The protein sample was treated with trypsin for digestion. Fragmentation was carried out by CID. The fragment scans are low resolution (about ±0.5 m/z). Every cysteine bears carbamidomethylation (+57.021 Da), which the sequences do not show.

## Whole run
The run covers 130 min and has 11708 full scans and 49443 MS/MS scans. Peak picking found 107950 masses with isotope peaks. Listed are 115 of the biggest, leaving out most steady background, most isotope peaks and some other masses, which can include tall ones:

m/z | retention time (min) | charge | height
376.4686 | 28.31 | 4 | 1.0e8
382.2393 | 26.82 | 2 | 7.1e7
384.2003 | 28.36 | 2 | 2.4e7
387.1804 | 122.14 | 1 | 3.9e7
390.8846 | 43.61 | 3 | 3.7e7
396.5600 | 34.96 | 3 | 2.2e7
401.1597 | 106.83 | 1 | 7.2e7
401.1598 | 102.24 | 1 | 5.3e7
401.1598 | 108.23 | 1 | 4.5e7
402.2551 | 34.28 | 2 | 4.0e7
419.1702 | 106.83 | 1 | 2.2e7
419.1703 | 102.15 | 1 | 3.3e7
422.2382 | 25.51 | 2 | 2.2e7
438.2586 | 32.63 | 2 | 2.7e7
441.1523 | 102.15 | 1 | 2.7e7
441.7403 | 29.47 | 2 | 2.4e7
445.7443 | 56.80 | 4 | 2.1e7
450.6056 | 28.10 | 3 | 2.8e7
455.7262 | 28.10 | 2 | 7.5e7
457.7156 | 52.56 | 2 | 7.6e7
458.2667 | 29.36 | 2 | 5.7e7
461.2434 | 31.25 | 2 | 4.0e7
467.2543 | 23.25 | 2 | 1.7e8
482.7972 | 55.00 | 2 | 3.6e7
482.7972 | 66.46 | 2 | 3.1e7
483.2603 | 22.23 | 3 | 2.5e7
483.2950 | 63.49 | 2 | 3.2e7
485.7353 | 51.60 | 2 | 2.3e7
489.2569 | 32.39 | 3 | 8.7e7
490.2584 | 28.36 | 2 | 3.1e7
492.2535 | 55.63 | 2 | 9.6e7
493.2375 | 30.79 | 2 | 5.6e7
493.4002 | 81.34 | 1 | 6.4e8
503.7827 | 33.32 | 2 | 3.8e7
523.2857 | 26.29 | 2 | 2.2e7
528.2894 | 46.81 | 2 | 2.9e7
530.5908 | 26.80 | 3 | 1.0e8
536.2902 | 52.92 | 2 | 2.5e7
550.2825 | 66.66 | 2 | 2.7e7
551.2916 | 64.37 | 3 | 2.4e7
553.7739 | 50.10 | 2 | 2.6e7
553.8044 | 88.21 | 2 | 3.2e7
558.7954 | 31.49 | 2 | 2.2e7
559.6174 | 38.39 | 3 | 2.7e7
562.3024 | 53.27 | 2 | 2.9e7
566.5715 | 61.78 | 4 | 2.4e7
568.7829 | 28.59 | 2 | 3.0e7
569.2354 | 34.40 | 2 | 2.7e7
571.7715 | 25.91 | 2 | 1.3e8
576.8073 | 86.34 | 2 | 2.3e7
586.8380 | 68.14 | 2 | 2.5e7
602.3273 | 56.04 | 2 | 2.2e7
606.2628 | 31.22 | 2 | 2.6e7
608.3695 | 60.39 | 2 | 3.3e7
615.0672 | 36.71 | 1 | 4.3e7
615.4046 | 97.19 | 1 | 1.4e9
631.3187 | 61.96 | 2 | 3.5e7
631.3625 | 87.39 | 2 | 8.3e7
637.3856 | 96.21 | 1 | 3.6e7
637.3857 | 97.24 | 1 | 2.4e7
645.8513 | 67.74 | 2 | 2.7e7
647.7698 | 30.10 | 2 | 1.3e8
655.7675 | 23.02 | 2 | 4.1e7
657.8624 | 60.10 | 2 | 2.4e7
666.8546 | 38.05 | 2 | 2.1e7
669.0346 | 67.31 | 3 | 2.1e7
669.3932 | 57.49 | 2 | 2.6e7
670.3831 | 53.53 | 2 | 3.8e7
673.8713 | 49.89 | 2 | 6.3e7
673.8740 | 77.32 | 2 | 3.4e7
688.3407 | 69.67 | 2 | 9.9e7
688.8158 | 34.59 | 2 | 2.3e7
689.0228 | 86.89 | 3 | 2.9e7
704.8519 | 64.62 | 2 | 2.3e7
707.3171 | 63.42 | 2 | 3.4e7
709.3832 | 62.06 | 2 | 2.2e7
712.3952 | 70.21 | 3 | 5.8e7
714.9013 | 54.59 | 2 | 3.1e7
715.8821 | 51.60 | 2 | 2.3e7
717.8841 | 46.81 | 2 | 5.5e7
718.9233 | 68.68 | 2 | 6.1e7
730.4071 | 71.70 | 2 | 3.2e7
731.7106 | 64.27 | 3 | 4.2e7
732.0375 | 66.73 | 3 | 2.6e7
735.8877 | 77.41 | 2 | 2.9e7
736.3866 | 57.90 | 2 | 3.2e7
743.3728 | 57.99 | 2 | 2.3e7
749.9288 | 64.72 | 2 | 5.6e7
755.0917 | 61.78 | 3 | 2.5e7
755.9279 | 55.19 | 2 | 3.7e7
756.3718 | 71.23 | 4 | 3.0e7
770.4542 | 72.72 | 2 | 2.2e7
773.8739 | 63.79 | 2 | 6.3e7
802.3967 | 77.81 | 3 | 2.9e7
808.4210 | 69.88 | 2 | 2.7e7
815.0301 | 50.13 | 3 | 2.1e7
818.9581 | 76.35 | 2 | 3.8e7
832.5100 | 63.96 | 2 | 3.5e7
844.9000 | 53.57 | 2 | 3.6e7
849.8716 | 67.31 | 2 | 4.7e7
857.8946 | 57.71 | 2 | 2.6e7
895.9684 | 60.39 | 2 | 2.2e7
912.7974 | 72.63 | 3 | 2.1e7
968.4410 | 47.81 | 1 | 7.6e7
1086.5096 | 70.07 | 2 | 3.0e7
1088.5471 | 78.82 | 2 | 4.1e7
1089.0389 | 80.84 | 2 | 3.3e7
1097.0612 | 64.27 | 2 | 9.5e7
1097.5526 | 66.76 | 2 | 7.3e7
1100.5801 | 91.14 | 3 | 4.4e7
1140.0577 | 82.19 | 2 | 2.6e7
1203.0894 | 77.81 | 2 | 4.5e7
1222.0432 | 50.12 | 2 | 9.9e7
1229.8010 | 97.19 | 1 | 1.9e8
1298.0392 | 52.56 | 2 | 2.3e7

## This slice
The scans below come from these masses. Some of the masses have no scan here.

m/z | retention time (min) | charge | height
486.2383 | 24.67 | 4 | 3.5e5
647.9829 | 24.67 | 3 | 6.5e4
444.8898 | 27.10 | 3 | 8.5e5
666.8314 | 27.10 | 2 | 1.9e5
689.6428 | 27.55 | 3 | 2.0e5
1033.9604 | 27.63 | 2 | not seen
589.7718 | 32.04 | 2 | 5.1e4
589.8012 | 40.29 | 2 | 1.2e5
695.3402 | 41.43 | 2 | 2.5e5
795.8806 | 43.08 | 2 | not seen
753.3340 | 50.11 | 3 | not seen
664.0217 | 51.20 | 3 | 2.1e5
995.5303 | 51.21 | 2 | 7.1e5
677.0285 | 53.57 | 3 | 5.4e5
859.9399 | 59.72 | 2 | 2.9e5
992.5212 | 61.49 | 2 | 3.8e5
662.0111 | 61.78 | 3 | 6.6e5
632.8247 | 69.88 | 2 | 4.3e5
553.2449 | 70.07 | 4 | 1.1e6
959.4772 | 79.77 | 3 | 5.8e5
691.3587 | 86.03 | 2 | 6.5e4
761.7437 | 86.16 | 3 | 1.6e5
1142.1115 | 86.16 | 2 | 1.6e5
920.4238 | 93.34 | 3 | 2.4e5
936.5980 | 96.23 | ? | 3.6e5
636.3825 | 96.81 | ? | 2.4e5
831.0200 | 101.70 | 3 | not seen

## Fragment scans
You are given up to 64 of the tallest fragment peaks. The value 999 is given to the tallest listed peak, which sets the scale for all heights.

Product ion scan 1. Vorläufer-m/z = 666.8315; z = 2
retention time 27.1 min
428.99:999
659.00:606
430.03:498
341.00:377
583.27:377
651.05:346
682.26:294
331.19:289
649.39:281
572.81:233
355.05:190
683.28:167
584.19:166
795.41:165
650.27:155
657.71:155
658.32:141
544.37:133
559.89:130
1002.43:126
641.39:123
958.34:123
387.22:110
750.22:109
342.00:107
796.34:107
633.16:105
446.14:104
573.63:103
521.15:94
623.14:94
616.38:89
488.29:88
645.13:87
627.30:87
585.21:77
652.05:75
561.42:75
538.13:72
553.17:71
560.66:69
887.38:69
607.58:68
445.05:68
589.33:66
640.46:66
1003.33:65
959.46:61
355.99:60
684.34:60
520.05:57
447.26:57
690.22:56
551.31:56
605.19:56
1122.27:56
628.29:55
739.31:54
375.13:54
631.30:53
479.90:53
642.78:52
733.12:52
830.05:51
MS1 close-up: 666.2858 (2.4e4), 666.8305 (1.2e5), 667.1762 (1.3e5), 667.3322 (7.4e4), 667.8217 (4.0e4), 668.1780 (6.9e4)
Putative peptide: TSGEYLVHN[Deamidated]GVR
P(correct): 0.99
Marked peaks:
mz,ion
331.19,y3
375.13,b4
446.14,y4
520.05,b5-H2O
521.15,b5-NH3 or b10-H2O(2+)
538.13,b5
544.37,y9(2+)
572.81,y10(2+)
583.27,y5
584.19,y5 M+1
616.38,y11(2+)
633.16,b6-H2O
651.05,b6
652.05,b6 M+1
657.71,precursor-H2O(2+)
682.26,y6
683.28,y6 M+1
750.22,b7
795.41,y7
796.34,y7 M+1
887.38,b8
958.34,y8
959.46,y8 M+1
1002.43,b9
1003.33,b9 M+1

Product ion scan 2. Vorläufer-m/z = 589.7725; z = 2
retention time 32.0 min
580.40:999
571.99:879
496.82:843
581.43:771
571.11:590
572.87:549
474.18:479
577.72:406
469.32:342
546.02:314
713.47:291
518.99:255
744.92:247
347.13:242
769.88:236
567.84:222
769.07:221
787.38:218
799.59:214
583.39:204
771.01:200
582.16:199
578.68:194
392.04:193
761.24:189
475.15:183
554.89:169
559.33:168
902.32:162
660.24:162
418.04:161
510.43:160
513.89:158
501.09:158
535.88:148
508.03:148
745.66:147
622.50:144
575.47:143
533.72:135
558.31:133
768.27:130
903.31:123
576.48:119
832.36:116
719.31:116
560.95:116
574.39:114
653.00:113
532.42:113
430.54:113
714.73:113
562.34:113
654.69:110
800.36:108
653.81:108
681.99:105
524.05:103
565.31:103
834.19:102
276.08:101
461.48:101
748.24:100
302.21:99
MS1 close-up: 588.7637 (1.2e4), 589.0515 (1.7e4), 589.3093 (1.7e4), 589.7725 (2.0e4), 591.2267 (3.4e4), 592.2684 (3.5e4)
Putative peptide: DACATAEALEK
P(correct): 0.85
Marked peaks:
mz,ion
276.08,y2
347.13,b3
418.04,b4
496.82,y9(2+)
501.09,b5-H2O
518.99,b5
571.99,b6-H2O
580.40,precursor-H2O(2+)
660.24,y6
761.24,y7
832.36,y8

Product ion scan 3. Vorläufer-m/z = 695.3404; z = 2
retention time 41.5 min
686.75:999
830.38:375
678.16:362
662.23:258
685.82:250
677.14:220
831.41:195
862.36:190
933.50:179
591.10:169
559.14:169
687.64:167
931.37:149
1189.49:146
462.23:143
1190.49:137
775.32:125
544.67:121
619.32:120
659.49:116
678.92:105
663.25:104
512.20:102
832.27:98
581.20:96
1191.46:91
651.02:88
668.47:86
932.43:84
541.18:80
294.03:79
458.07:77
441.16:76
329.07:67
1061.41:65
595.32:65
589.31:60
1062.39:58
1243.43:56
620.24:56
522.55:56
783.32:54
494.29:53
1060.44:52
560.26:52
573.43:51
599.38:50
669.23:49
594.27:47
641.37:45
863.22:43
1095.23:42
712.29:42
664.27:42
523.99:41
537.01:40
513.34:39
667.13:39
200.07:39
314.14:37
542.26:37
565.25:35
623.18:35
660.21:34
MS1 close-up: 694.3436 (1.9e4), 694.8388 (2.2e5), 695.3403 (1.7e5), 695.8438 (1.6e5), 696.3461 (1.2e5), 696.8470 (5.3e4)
Putative peptide: AQEETPNPDLFK selected as M+1
P(correct): 0.99
Marked peaks:
mz,ion
200.07,b2
294.03,y2
329.07,b3
441.16,b4-NH3
458.07,b4
541.18,b5-H2O
559.14,b5
560.26,b5 M+1
595.32,y10(2+)
619.32,y5
620.24,y5 M+1
659.49,y11(2+)
685.82,precursor-H2O(2+)
686.75,precursor-NH3(2+)
830.38,y7
831.41,y7 M+1
931.37,y8
932.43,y8 M+1
1060.44,y9
1189.49,y10
1190.49,y10 M+1

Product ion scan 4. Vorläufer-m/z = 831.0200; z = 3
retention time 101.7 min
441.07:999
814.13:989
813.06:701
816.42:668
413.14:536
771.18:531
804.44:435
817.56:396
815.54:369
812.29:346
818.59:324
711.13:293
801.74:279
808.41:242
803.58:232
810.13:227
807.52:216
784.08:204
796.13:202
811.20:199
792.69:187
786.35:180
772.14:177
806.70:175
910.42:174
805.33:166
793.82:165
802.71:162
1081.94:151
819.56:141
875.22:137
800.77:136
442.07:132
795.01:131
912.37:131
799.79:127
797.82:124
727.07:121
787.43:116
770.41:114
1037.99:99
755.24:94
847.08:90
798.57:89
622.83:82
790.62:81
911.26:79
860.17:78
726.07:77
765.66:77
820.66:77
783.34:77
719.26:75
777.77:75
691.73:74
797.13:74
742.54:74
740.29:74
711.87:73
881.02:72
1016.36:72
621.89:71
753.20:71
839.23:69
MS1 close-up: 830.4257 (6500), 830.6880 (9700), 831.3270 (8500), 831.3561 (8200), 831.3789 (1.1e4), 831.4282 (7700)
Putative peptide: no peptide assigned

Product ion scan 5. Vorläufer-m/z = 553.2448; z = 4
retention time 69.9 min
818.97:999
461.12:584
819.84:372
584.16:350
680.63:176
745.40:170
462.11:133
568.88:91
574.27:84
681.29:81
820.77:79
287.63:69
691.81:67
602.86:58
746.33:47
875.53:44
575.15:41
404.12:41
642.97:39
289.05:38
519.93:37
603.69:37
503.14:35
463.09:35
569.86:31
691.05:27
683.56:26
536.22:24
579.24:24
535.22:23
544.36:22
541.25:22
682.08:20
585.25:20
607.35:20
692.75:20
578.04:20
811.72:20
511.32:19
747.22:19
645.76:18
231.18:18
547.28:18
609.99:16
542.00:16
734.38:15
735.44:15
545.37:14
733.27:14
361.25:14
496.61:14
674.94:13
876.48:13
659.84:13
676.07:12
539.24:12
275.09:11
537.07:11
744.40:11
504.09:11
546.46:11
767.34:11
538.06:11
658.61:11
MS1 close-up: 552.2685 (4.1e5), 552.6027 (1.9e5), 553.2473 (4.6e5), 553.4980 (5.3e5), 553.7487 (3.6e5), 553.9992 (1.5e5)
Putative peptide: no reliable match

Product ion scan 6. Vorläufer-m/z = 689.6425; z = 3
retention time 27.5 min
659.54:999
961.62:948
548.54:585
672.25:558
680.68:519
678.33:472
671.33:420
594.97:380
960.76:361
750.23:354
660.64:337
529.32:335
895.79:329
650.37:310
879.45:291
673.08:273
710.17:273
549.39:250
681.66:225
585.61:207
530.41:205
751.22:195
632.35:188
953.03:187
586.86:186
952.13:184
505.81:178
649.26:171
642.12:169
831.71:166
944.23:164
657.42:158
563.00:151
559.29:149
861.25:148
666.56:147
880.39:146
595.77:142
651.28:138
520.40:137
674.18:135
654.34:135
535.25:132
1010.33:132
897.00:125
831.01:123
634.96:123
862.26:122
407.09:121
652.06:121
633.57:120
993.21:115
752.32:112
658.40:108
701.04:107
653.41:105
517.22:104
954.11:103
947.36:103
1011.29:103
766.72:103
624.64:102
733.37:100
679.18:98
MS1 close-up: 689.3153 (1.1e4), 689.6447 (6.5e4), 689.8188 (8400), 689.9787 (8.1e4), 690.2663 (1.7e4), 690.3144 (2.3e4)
Putative peptide: KGQGNNSEELMETNQEMK
P(correct): 0.99
Marked peaks:
mz,ion
407.09,y3
529.32,b10(2+)
535.25,y4
594.97,b11(2+)
649.26,y5
659.54,b12(2+)
750.23,y6
751.22,y6 M+1
831.01,b15(2+)
879.45,y7
880.39,y7 M+1
895.79,b16(2+)
960.76,b17(2+)
1010.33,y8
1011.29,y8 M+1

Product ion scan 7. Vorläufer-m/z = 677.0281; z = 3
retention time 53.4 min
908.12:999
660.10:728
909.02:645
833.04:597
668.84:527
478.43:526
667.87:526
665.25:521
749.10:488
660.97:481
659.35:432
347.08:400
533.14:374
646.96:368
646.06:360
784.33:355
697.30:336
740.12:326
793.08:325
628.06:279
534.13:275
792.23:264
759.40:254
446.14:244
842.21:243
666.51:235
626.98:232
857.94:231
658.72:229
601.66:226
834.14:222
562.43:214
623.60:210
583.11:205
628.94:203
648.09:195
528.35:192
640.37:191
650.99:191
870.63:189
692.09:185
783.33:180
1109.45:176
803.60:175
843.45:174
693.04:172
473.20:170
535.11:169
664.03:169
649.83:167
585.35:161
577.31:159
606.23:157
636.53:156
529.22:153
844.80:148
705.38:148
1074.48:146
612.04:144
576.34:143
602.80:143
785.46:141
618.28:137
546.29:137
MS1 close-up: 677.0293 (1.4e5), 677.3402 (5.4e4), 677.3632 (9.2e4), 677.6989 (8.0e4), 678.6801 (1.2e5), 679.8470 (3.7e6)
Putative peptide: TITGFQTHSTPVLLSVGDR
P(correct): 0.99
Marked peaks:
mz,ion
347.08,y3
446.14,y4
478.43,y9(2+)
533.14,y5
577.31,b11-H2O(2+)
646.06,y6
749.10,b14(2+)
759.40,y7
783.33,b15-H2O(2+)
833.04,b16-H2O(2+)
842.21,b16(2+)
870.63,b17(2+)
908.12,y17(2+)
1074.48,b10

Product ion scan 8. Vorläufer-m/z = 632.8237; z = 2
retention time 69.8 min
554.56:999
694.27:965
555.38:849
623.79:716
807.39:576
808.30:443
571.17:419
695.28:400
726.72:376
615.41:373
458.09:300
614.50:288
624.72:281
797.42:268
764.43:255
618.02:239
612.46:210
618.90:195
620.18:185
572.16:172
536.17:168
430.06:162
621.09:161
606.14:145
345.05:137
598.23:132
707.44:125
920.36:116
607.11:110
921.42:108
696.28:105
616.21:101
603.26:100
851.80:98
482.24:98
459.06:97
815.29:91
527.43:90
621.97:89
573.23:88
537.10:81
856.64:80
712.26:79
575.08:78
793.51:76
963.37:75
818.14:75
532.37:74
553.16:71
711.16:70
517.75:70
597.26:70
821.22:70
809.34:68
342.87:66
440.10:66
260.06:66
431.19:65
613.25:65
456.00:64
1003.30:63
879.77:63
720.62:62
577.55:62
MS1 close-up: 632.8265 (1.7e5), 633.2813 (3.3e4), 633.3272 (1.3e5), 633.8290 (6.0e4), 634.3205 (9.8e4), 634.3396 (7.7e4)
Putative peptide: DN[Deamidated]NLLGTFELK
P(correct): 0.80
Lower-ranked matches: DNN[Deamidated]LLGTFELK (confidence 0.20)
Marked peaks for the first candidate:
mz,ion
260.06,y2
345.05,b3
430.06,a4
440.10,b4-H2O
458.09,b4
459.06,b4 M+1
517.75,y9(2+)
536.17,y4
537.10,y4 M+1
553.16,b5-H2O
571.17,b5
572.16,b5 M+1
623.79,precursor-H2O(2+)
694.27,y6
695.28,y6 M+1
711.16,b7-H2O
712.26,b7-NH3
807.39,y7
920.36,y8

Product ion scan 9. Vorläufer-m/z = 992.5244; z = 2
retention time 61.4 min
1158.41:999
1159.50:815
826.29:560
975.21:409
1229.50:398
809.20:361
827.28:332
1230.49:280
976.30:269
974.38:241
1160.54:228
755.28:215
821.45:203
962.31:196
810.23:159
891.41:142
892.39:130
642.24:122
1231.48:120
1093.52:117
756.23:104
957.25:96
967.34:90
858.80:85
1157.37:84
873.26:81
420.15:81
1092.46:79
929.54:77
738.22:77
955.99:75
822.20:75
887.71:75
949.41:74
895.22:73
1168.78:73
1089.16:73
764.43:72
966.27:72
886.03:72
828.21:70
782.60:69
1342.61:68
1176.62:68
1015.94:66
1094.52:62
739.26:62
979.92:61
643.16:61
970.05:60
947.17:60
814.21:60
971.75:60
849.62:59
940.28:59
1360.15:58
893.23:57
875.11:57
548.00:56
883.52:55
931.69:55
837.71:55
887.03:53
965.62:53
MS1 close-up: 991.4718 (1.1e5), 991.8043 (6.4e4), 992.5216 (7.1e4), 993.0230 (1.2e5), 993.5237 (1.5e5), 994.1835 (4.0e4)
Putative peptide: NVVEAEIAPGLGETLASGTR
P(correct): 0.90
Marked peaks:
mz,ion
420.15,y4
642.24,b6
643.16,b6 M+1
738.22,b7-NH3
755.28,b7
756.23,b7 M+1
826.29,b8
827.28,b8 M+1
873.26,y9-H2O
886.03,y18(2+)
891.41,y9
962.31,b10-H2O
1093.52,b11
1094.52,b11 M+1
1158.41,y12
1159.50,y12 M+1
1229.50,y13
1230.49,y13 M+1
1342.61,y14

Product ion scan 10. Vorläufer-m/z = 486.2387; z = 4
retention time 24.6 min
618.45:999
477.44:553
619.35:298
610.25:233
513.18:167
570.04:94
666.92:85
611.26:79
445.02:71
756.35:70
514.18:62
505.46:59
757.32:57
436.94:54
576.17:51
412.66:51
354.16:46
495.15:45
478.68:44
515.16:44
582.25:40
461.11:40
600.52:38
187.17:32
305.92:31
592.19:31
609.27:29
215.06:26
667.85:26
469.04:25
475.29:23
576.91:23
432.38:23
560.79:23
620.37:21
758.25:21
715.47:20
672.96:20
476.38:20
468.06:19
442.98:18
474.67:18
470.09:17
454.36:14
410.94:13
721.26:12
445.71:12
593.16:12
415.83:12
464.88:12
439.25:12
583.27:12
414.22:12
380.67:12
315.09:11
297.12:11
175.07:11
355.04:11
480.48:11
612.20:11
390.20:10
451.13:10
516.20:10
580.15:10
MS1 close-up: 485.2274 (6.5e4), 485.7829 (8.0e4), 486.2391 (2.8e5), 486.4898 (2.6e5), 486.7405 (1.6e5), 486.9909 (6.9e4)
Putative peptide: TPQADPPPEDEHIPKDR
P(correct): 0.99
Marked peaks:
mz,ion
477.44,y12(3+)
495.15,b5-H2O
505.46,y8(2+)
513.18,b5
514.18,b5 M+1
570.04,y9(2+)
610.25,b6
611.26,b6 M+1
618.45,y10(2+)
666.92,y11(2+)
715.47,y12(2+)

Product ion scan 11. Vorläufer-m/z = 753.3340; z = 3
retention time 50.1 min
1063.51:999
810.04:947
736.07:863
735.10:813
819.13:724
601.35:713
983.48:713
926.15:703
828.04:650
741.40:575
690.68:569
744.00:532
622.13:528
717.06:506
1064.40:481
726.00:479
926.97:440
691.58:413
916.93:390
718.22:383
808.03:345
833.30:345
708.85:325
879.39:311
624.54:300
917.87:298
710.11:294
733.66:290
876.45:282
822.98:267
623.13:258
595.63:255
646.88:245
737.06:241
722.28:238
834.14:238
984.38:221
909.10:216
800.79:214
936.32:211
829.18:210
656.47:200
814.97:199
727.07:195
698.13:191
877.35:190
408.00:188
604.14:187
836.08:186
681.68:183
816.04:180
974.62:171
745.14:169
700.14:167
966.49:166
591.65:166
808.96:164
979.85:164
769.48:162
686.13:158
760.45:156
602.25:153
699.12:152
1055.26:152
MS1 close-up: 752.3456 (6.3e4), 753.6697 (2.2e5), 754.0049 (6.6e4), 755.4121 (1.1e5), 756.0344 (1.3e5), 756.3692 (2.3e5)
Putative peptide: WLATDKEPYSTSASVDVDCN
P(correct): 0.99
Marked peaks:
mz,ion
408.00,y3
604.14,y5-H2O
622.13,y5
623.13,y5 M+1
646.88,b11(2+)
690.68,b12(2+)
726.00,b13(2+)
760.45,b14-H2O(2+)
769.48,b14(2+)
808.03,y7
808.96,y7 M+1
819.13,b15(2+)
876.45,b16(2+)
879.39,y8
926.15,b17(2+)
966.49,y9
979.85,y18(2+)
983.48,b18(2+)
1063.51,b19(2+)

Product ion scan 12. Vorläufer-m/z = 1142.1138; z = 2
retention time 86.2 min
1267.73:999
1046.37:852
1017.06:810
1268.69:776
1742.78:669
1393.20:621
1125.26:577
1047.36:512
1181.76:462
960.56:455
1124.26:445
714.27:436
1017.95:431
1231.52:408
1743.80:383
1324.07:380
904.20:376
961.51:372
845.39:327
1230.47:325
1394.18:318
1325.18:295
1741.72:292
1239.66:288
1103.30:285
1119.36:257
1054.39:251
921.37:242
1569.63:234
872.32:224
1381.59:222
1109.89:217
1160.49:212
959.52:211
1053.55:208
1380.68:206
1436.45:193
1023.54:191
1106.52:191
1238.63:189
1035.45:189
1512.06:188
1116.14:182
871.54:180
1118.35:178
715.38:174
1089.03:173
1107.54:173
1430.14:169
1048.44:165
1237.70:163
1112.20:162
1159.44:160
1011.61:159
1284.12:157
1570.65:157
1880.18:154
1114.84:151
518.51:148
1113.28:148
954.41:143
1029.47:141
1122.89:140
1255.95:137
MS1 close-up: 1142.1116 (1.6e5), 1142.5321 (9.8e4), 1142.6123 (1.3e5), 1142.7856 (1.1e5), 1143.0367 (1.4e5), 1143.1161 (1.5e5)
Putative peptide: ITLDVPSDLVALSNMPVIEEK
P(correct): 0.99
Marked peaks:
mz,ion
714.27,y6
715.38,y6 M+1
845.39,y7
871.54,y16(2+)
954.41,b9
959.52,y8
1029.47,y9-NH3
1035.45,b10-H2O
1046.37,y9
1047.36,y9 M+1
1053.55,b10
1106.52,b11-H2O
1124.26,b11
1159.44,y10
1230.47,y11
1237.70,b12
1569.63,b15
1570.65,b15 M+1
1741.72,y16

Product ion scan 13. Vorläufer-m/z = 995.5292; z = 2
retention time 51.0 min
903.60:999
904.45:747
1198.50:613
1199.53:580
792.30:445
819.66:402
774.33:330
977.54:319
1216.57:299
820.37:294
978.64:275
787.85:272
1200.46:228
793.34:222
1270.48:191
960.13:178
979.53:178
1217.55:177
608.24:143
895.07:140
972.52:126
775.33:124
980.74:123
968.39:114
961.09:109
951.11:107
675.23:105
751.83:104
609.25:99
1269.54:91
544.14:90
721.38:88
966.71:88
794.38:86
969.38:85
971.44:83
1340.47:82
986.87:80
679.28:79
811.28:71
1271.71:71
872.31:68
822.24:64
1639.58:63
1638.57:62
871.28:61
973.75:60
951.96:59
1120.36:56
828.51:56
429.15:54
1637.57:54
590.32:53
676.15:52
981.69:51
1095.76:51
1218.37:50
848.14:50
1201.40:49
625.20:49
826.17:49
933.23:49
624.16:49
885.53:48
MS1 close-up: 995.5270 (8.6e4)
Putative peptide: ALPAPAEAAPETPAAAETALK
P(correct): 0.90
Marked peaks:
mz,ion
544.14,y5-NH3
721.38,b8
774.33,y8
775.33,y8 M+1
792.30,b9
793.34,b9 M+1
819.66,y17(2+)
872.31,b10-NH3
903.60,y19(2+)
951.11,y20-H2O(2+)
960.13,y20(2+)
972.52,y10
1198.50,y12
1199.53,y12 M+1
1216.57,b13
1217.55,b13 M+1
1269.54,y13
1340.47,y14 or b15-H2O

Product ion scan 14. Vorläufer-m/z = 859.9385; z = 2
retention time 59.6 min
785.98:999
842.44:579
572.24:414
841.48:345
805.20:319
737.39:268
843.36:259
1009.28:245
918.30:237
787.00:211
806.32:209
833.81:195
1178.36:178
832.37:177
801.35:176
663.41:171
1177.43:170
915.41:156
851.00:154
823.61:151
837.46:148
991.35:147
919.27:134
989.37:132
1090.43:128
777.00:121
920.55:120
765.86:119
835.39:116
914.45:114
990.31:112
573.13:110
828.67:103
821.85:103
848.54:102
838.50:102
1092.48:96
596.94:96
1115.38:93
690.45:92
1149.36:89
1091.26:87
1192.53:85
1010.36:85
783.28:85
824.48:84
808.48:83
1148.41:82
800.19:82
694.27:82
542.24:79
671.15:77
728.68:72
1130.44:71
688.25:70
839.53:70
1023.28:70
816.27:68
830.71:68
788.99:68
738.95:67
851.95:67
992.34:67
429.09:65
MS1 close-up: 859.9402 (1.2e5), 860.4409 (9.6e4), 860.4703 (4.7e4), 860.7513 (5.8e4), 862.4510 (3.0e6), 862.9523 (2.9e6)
Putative peptide: LLSDLSTAIDEEDVAK
P(correct): 0.90
Marked peaks:
mz,ion
429.09,b4
542.24,b5
783.28,b8-H2O
801.35,b8
805.20,y7
806.32,y7 M+1
851.00,precursor-H2O(2+)
914.45,b9
918.30,y8
919.27,y8 M+1
989.37,y9
1090.43,y10
1091.26,y10 M+1
1130.44,a11
1177.43,y11

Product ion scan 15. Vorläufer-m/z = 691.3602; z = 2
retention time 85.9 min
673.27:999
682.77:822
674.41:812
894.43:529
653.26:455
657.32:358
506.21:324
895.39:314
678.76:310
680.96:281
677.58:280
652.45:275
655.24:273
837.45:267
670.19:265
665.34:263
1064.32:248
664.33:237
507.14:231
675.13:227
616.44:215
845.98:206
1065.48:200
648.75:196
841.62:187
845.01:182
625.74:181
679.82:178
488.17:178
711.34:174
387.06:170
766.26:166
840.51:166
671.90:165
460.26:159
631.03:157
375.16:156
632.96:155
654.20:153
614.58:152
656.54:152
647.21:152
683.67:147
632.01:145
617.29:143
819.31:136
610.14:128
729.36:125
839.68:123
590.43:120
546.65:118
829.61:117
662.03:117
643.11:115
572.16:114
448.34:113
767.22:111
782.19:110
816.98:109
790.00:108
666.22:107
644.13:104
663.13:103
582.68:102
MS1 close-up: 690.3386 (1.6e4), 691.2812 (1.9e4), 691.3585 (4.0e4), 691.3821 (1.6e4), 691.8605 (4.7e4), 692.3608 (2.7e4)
Putative peptide: WMGLGALFPFSR
P(correct): 0.98
Marked peaks:
mz,ion
375.16,b3
460.26,a4
488.17,b4
506.21,y4
653.26,y5
654.20,y5 M+1
682.77,precursor-H2O(2+)
711.34,b7-H2O
729.36,b7
766.26,y6
837.45,y7
894.43,y8
895.39,y8 M+1

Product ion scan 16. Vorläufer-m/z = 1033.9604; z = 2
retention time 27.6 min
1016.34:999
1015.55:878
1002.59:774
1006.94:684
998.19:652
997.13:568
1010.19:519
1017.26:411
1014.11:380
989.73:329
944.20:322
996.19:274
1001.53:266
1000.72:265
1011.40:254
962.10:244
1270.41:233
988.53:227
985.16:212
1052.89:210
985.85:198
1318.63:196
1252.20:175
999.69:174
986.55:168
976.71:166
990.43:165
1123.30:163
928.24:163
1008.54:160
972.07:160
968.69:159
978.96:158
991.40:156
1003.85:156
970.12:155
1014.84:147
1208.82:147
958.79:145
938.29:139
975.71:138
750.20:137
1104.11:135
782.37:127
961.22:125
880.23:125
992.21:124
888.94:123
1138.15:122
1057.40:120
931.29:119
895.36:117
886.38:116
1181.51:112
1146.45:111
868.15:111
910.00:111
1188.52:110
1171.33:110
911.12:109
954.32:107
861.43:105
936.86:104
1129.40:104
Putative peptide: KGQGNNSEELMETNQEMK
P(correct): 0.90
Marked peaks:
mz,ion
750.20,y6
944.20,b9
1010.19,y8
1057.40,b10
1123.30,y9
1171.33,b11-NH3
1252.20,y10

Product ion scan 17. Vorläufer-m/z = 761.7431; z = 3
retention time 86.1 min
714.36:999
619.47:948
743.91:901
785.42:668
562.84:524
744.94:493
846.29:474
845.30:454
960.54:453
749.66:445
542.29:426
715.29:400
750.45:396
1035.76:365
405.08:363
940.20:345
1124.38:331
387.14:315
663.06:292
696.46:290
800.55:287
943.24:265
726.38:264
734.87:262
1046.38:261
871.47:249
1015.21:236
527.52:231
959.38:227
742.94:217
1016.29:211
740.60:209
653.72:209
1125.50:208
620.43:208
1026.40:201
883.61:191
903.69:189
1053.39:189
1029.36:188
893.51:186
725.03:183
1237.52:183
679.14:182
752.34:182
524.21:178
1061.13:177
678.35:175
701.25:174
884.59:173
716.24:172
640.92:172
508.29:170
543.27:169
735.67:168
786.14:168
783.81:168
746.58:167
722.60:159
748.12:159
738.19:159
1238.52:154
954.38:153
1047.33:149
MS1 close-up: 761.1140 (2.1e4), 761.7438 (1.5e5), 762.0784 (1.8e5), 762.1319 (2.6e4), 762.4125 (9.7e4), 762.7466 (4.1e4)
Same neutral mass as scan 12, in a different charge state and at about the same time. Shared peaks include scan 12's b10, b11, b12, y6, y7, y8, y9 and y16(2+).
Putative peptide: ITLDVPSDLVALSNMPVIEEK
P(correct): 0.99
Marked peaks:
mz,ion
405.08,y3
527.52,b10(2+)
542.29,b5
543.27,b5 M+1
562.84,b11(2+)
619.47,b12(2+)
663.06,b13(2+)
714.36,y6
715.29,y6 M+1
726.38,b7
785.42,b15(2+)
845.30,y7
871.47,y16(2+)
883.61,b17(2+)
940.20,b18(2+)
954.38,b9
959.38,y8
1029.36,y9-NH3
1046.38,y9
1047.33,y9 M+1
1053.39,b10
1124.38,b11
1125.50,b11 M+1
1237.52,b12
1238.52,b12 M+1

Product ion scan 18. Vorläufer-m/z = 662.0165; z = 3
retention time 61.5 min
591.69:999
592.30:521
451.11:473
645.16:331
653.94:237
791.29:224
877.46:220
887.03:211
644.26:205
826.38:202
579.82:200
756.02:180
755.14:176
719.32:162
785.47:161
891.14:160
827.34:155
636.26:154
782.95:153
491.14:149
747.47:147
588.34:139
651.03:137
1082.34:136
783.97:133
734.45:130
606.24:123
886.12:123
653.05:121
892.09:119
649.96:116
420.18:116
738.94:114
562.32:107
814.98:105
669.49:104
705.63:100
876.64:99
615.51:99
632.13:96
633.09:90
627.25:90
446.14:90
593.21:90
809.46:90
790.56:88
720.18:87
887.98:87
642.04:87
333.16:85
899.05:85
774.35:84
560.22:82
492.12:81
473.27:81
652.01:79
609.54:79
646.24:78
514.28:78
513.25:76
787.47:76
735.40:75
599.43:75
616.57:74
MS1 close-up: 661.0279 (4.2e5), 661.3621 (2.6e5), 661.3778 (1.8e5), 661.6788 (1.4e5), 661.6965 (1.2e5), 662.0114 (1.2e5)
The same neutral mass as scan 9, in a different charge state and at about the same time. Shared peaks include that scan's b6, b7, y4, y9 and y18(2+).
Putative peptide: NVVEAEIAPGLGETLASGTR
P(correct): 0.99
Marked peaks:
mz,ion
333.16,y3
420.18,y4
491.14,y5
513.25,b5
579.82,y12(2+)
615.51,y13(2+)
642.04,b6
747.47,b15(2+)
755.14,b7
782.95,b16(2+)
826.38,b8 or b17(2+)
886.12,y18(2+)
891.14,y9

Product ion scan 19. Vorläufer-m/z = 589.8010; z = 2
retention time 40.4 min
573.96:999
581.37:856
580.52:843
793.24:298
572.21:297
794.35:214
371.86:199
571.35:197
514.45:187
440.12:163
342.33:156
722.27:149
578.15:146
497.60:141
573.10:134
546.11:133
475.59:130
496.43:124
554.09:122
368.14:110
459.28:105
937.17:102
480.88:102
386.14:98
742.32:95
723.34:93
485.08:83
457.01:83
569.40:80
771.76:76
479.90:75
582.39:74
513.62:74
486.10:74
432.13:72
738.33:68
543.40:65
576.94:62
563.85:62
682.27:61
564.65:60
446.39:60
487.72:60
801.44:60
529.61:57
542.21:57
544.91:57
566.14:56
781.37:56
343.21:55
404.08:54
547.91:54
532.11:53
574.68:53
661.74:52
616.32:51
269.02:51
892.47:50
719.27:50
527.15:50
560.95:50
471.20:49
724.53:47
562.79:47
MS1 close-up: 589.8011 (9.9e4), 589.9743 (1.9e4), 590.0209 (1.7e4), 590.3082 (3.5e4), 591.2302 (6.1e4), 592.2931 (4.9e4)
Putative peptide: ANTVAPWYTR
P(correct): 0.98
Marked peaks:
mz,ion
269.02,b3-H2O
368.14,b4-H2O
386.14,b4
440.12,b5-NH3
457.01,b5
554.09,b6 or y9(2+)
580.52,precursor-H2O(2+)
722.27,y5
793.24,y6
892.47,y7

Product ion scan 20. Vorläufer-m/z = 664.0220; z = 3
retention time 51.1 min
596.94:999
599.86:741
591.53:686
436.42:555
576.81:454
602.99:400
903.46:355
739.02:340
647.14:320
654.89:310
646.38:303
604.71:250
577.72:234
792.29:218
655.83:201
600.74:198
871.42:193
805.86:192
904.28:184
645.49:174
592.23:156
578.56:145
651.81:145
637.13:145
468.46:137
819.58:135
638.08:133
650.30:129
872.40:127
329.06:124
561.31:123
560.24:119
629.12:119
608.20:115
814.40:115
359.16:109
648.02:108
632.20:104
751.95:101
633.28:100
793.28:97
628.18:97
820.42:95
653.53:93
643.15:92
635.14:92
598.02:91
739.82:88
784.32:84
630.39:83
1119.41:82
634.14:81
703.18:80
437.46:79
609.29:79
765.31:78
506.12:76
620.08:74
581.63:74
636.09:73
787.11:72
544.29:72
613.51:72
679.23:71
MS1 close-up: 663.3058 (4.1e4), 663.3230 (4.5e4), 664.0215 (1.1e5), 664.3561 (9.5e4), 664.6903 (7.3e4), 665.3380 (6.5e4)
The same neutral mass as scan 13, in a different charge state and at about the same time. Recurring here: that scan's b9, y17(2+) and y19(2+).
Putative peptide: ALPAPAEAAPETPAAAETALK
P(correct): 0.90
Marked peaks:
mz,ion
436.42,b10-H2O(2+) or y9(2+)
544.29,y5-NH3
560.24,b12(2+)
561.31,y5
599.86,y12(2+)
632.20,y6 or b7-H2O
650.30,b7
792.29,b9
793.28,b9 M+1
819.58,y17(2+)
871.42,y9
872.40,y9 M+1
903.46,y19(2+)
1119.41,b12

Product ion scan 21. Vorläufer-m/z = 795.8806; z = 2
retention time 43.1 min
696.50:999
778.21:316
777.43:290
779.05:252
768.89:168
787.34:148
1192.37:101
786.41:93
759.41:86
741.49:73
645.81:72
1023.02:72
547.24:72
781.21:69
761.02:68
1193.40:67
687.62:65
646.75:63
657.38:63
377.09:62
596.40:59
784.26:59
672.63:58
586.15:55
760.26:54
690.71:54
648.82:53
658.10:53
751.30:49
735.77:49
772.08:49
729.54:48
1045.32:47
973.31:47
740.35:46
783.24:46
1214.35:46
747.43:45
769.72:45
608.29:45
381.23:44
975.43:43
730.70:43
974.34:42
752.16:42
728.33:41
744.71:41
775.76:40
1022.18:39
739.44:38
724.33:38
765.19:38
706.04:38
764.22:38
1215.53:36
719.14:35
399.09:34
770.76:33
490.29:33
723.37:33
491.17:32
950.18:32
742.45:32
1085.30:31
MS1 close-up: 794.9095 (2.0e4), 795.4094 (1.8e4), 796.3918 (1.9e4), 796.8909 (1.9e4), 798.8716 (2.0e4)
Putative peptide: LYTESTDGSFIETK
P(correct): 0.60
Marked peaks:
mz,ion
377.09,y3
490.29,y4
724.33,y6

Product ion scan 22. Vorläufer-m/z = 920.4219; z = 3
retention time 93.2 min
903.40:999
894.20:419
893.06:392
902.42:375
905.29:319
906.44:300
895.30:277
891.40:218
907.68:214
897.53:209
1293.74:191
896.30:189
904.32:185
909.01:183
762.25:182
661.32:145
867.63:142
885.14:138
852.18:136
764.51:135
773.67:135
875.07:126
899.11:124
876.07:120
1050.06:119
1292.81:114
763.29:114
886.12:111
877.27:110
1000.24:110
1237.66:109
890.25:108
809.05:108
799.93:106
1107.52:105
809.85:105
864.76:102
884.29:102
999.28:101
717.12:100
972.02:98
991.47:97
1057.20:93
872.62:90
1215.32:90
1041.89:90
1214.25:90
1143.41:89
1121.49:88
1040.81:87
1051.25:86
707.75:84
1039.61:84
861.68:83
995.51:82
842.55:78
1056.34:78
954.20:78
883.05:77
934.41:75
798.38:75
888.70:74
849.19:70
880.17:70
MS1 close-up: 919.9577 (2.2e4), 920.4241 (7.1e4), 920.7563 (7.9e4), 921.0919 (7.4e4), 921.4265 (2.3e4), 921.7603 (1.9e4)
Putative peptide: YITDEMLHAAAESLASYMTDEEIR
P(correct): 0.90
Marked peaks:
mz,ion
661.32,y5
707.75,y12(2+) or b13-H2O(2+)
762.25,y6
763.29,y6 M+1
809.05,b15(2+)
893.06,y7
934.41,b17(2+)
999.28,b18(2+)
1050.06,b19(2+)
1107.52,b20(2+)
1143.41,y9

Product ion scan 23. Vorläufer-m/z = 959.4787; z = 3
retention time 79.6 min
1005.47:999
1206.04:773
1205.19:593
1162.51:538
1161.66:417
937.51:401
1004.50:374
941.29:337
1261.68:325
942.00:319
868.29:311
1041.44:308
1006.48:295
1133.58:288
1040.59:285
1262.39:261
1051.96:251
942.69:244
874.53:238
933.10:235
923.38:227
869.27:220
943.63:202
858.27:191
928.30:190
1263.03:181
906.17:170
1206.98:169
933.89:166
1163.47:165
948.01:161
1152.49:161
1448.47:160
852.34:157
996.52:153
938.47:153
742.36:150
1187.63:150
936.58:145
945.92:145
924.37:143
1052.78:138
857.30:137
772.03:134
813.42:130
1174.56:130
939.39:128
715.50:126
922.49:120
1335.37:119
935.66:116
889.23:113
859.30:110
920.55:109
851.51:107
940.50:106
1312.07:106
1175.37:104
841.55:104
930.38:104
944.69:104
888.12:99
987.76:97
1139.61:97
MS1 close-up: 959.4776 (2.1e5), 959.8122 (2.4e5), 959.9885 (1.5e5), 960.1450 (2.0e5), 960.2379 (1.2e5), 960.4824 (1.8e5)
Putative peptide: VGVVLSGGQAPGGHNVICGIFDYFQER
P(correct): 0.90
Marked peaks:
mz,ion
715.50,b16(2+)
742.36,y5
772.03,b17(2+)
857.30,y6
868.29,b10
869.27,b10 M+1
1004.50,y7
1040.59,y18(2+)
1161.66,y21(2+)
1174.56,y9
1175.37,y9 M+1
1205.19,y22(2+)
1261.68,y23(2+)

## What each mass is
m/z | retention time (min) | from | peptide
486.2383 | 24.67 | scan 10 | TPQADPPPEDEHIPKDR
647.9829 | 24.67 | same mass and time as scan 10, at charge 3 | TPQADPPPEDEHIPKDR
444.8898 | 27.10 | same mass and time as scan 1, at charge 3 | TSGEYLVHN[Deamidated]GVR
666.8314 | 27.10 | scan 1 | TSGEYLVHN[Deamidated]GVR
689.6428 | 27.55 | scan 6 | KGQGNNSEELMETNQEMK
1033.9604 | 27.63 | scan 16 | KGQGNNSEELMETNQEMK
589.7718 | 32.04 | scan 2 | DACATAEALEK
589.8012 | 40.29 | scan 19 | ANTVAPWYTR
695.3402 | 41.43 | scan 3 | AQEETPNPDLFK selected as M+1
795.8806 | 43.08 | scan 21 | LYTESTDGSFIETK (uncertain)
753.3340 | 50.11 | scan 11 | WLATDKEPYSTSASVDVDCN
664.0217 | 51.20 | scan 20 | ALPAPAEAAPETPAAAETALK
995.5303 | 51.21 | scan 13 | ALPAPAEAAPETPAAAETALK
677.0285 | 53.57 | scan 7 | TITGFQTHSTPVLLSVGDR
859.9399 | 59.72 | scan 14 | LLSDLSTAIDEEDVAK
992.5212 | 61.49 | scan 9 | NVVEAEIAPGLGETLASGTR
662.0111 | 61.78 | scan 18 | NVVEAEIAPGLGETLASGTR
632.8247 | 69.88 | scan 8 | DN[Deamidated]NLLGTFELK (site uncertain)
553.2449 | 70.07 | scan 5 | unknown
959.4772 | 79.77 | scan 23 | VGVVLSGGQAPGGHNVICGIFDYFQER
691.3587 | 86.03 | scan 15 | WMGLGALFPFSR
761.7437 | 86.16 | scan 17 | ITLDVPSDLVALSNMPVIEEK
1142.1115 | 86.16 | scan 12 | ITLDVPSDLVALSNMPVIEEK
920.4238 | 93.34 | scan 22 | YITDEMLHAAAESLASYMTDEEIR
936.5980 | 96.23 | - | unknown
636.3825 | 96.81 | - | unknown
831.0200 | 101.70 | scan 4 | unknown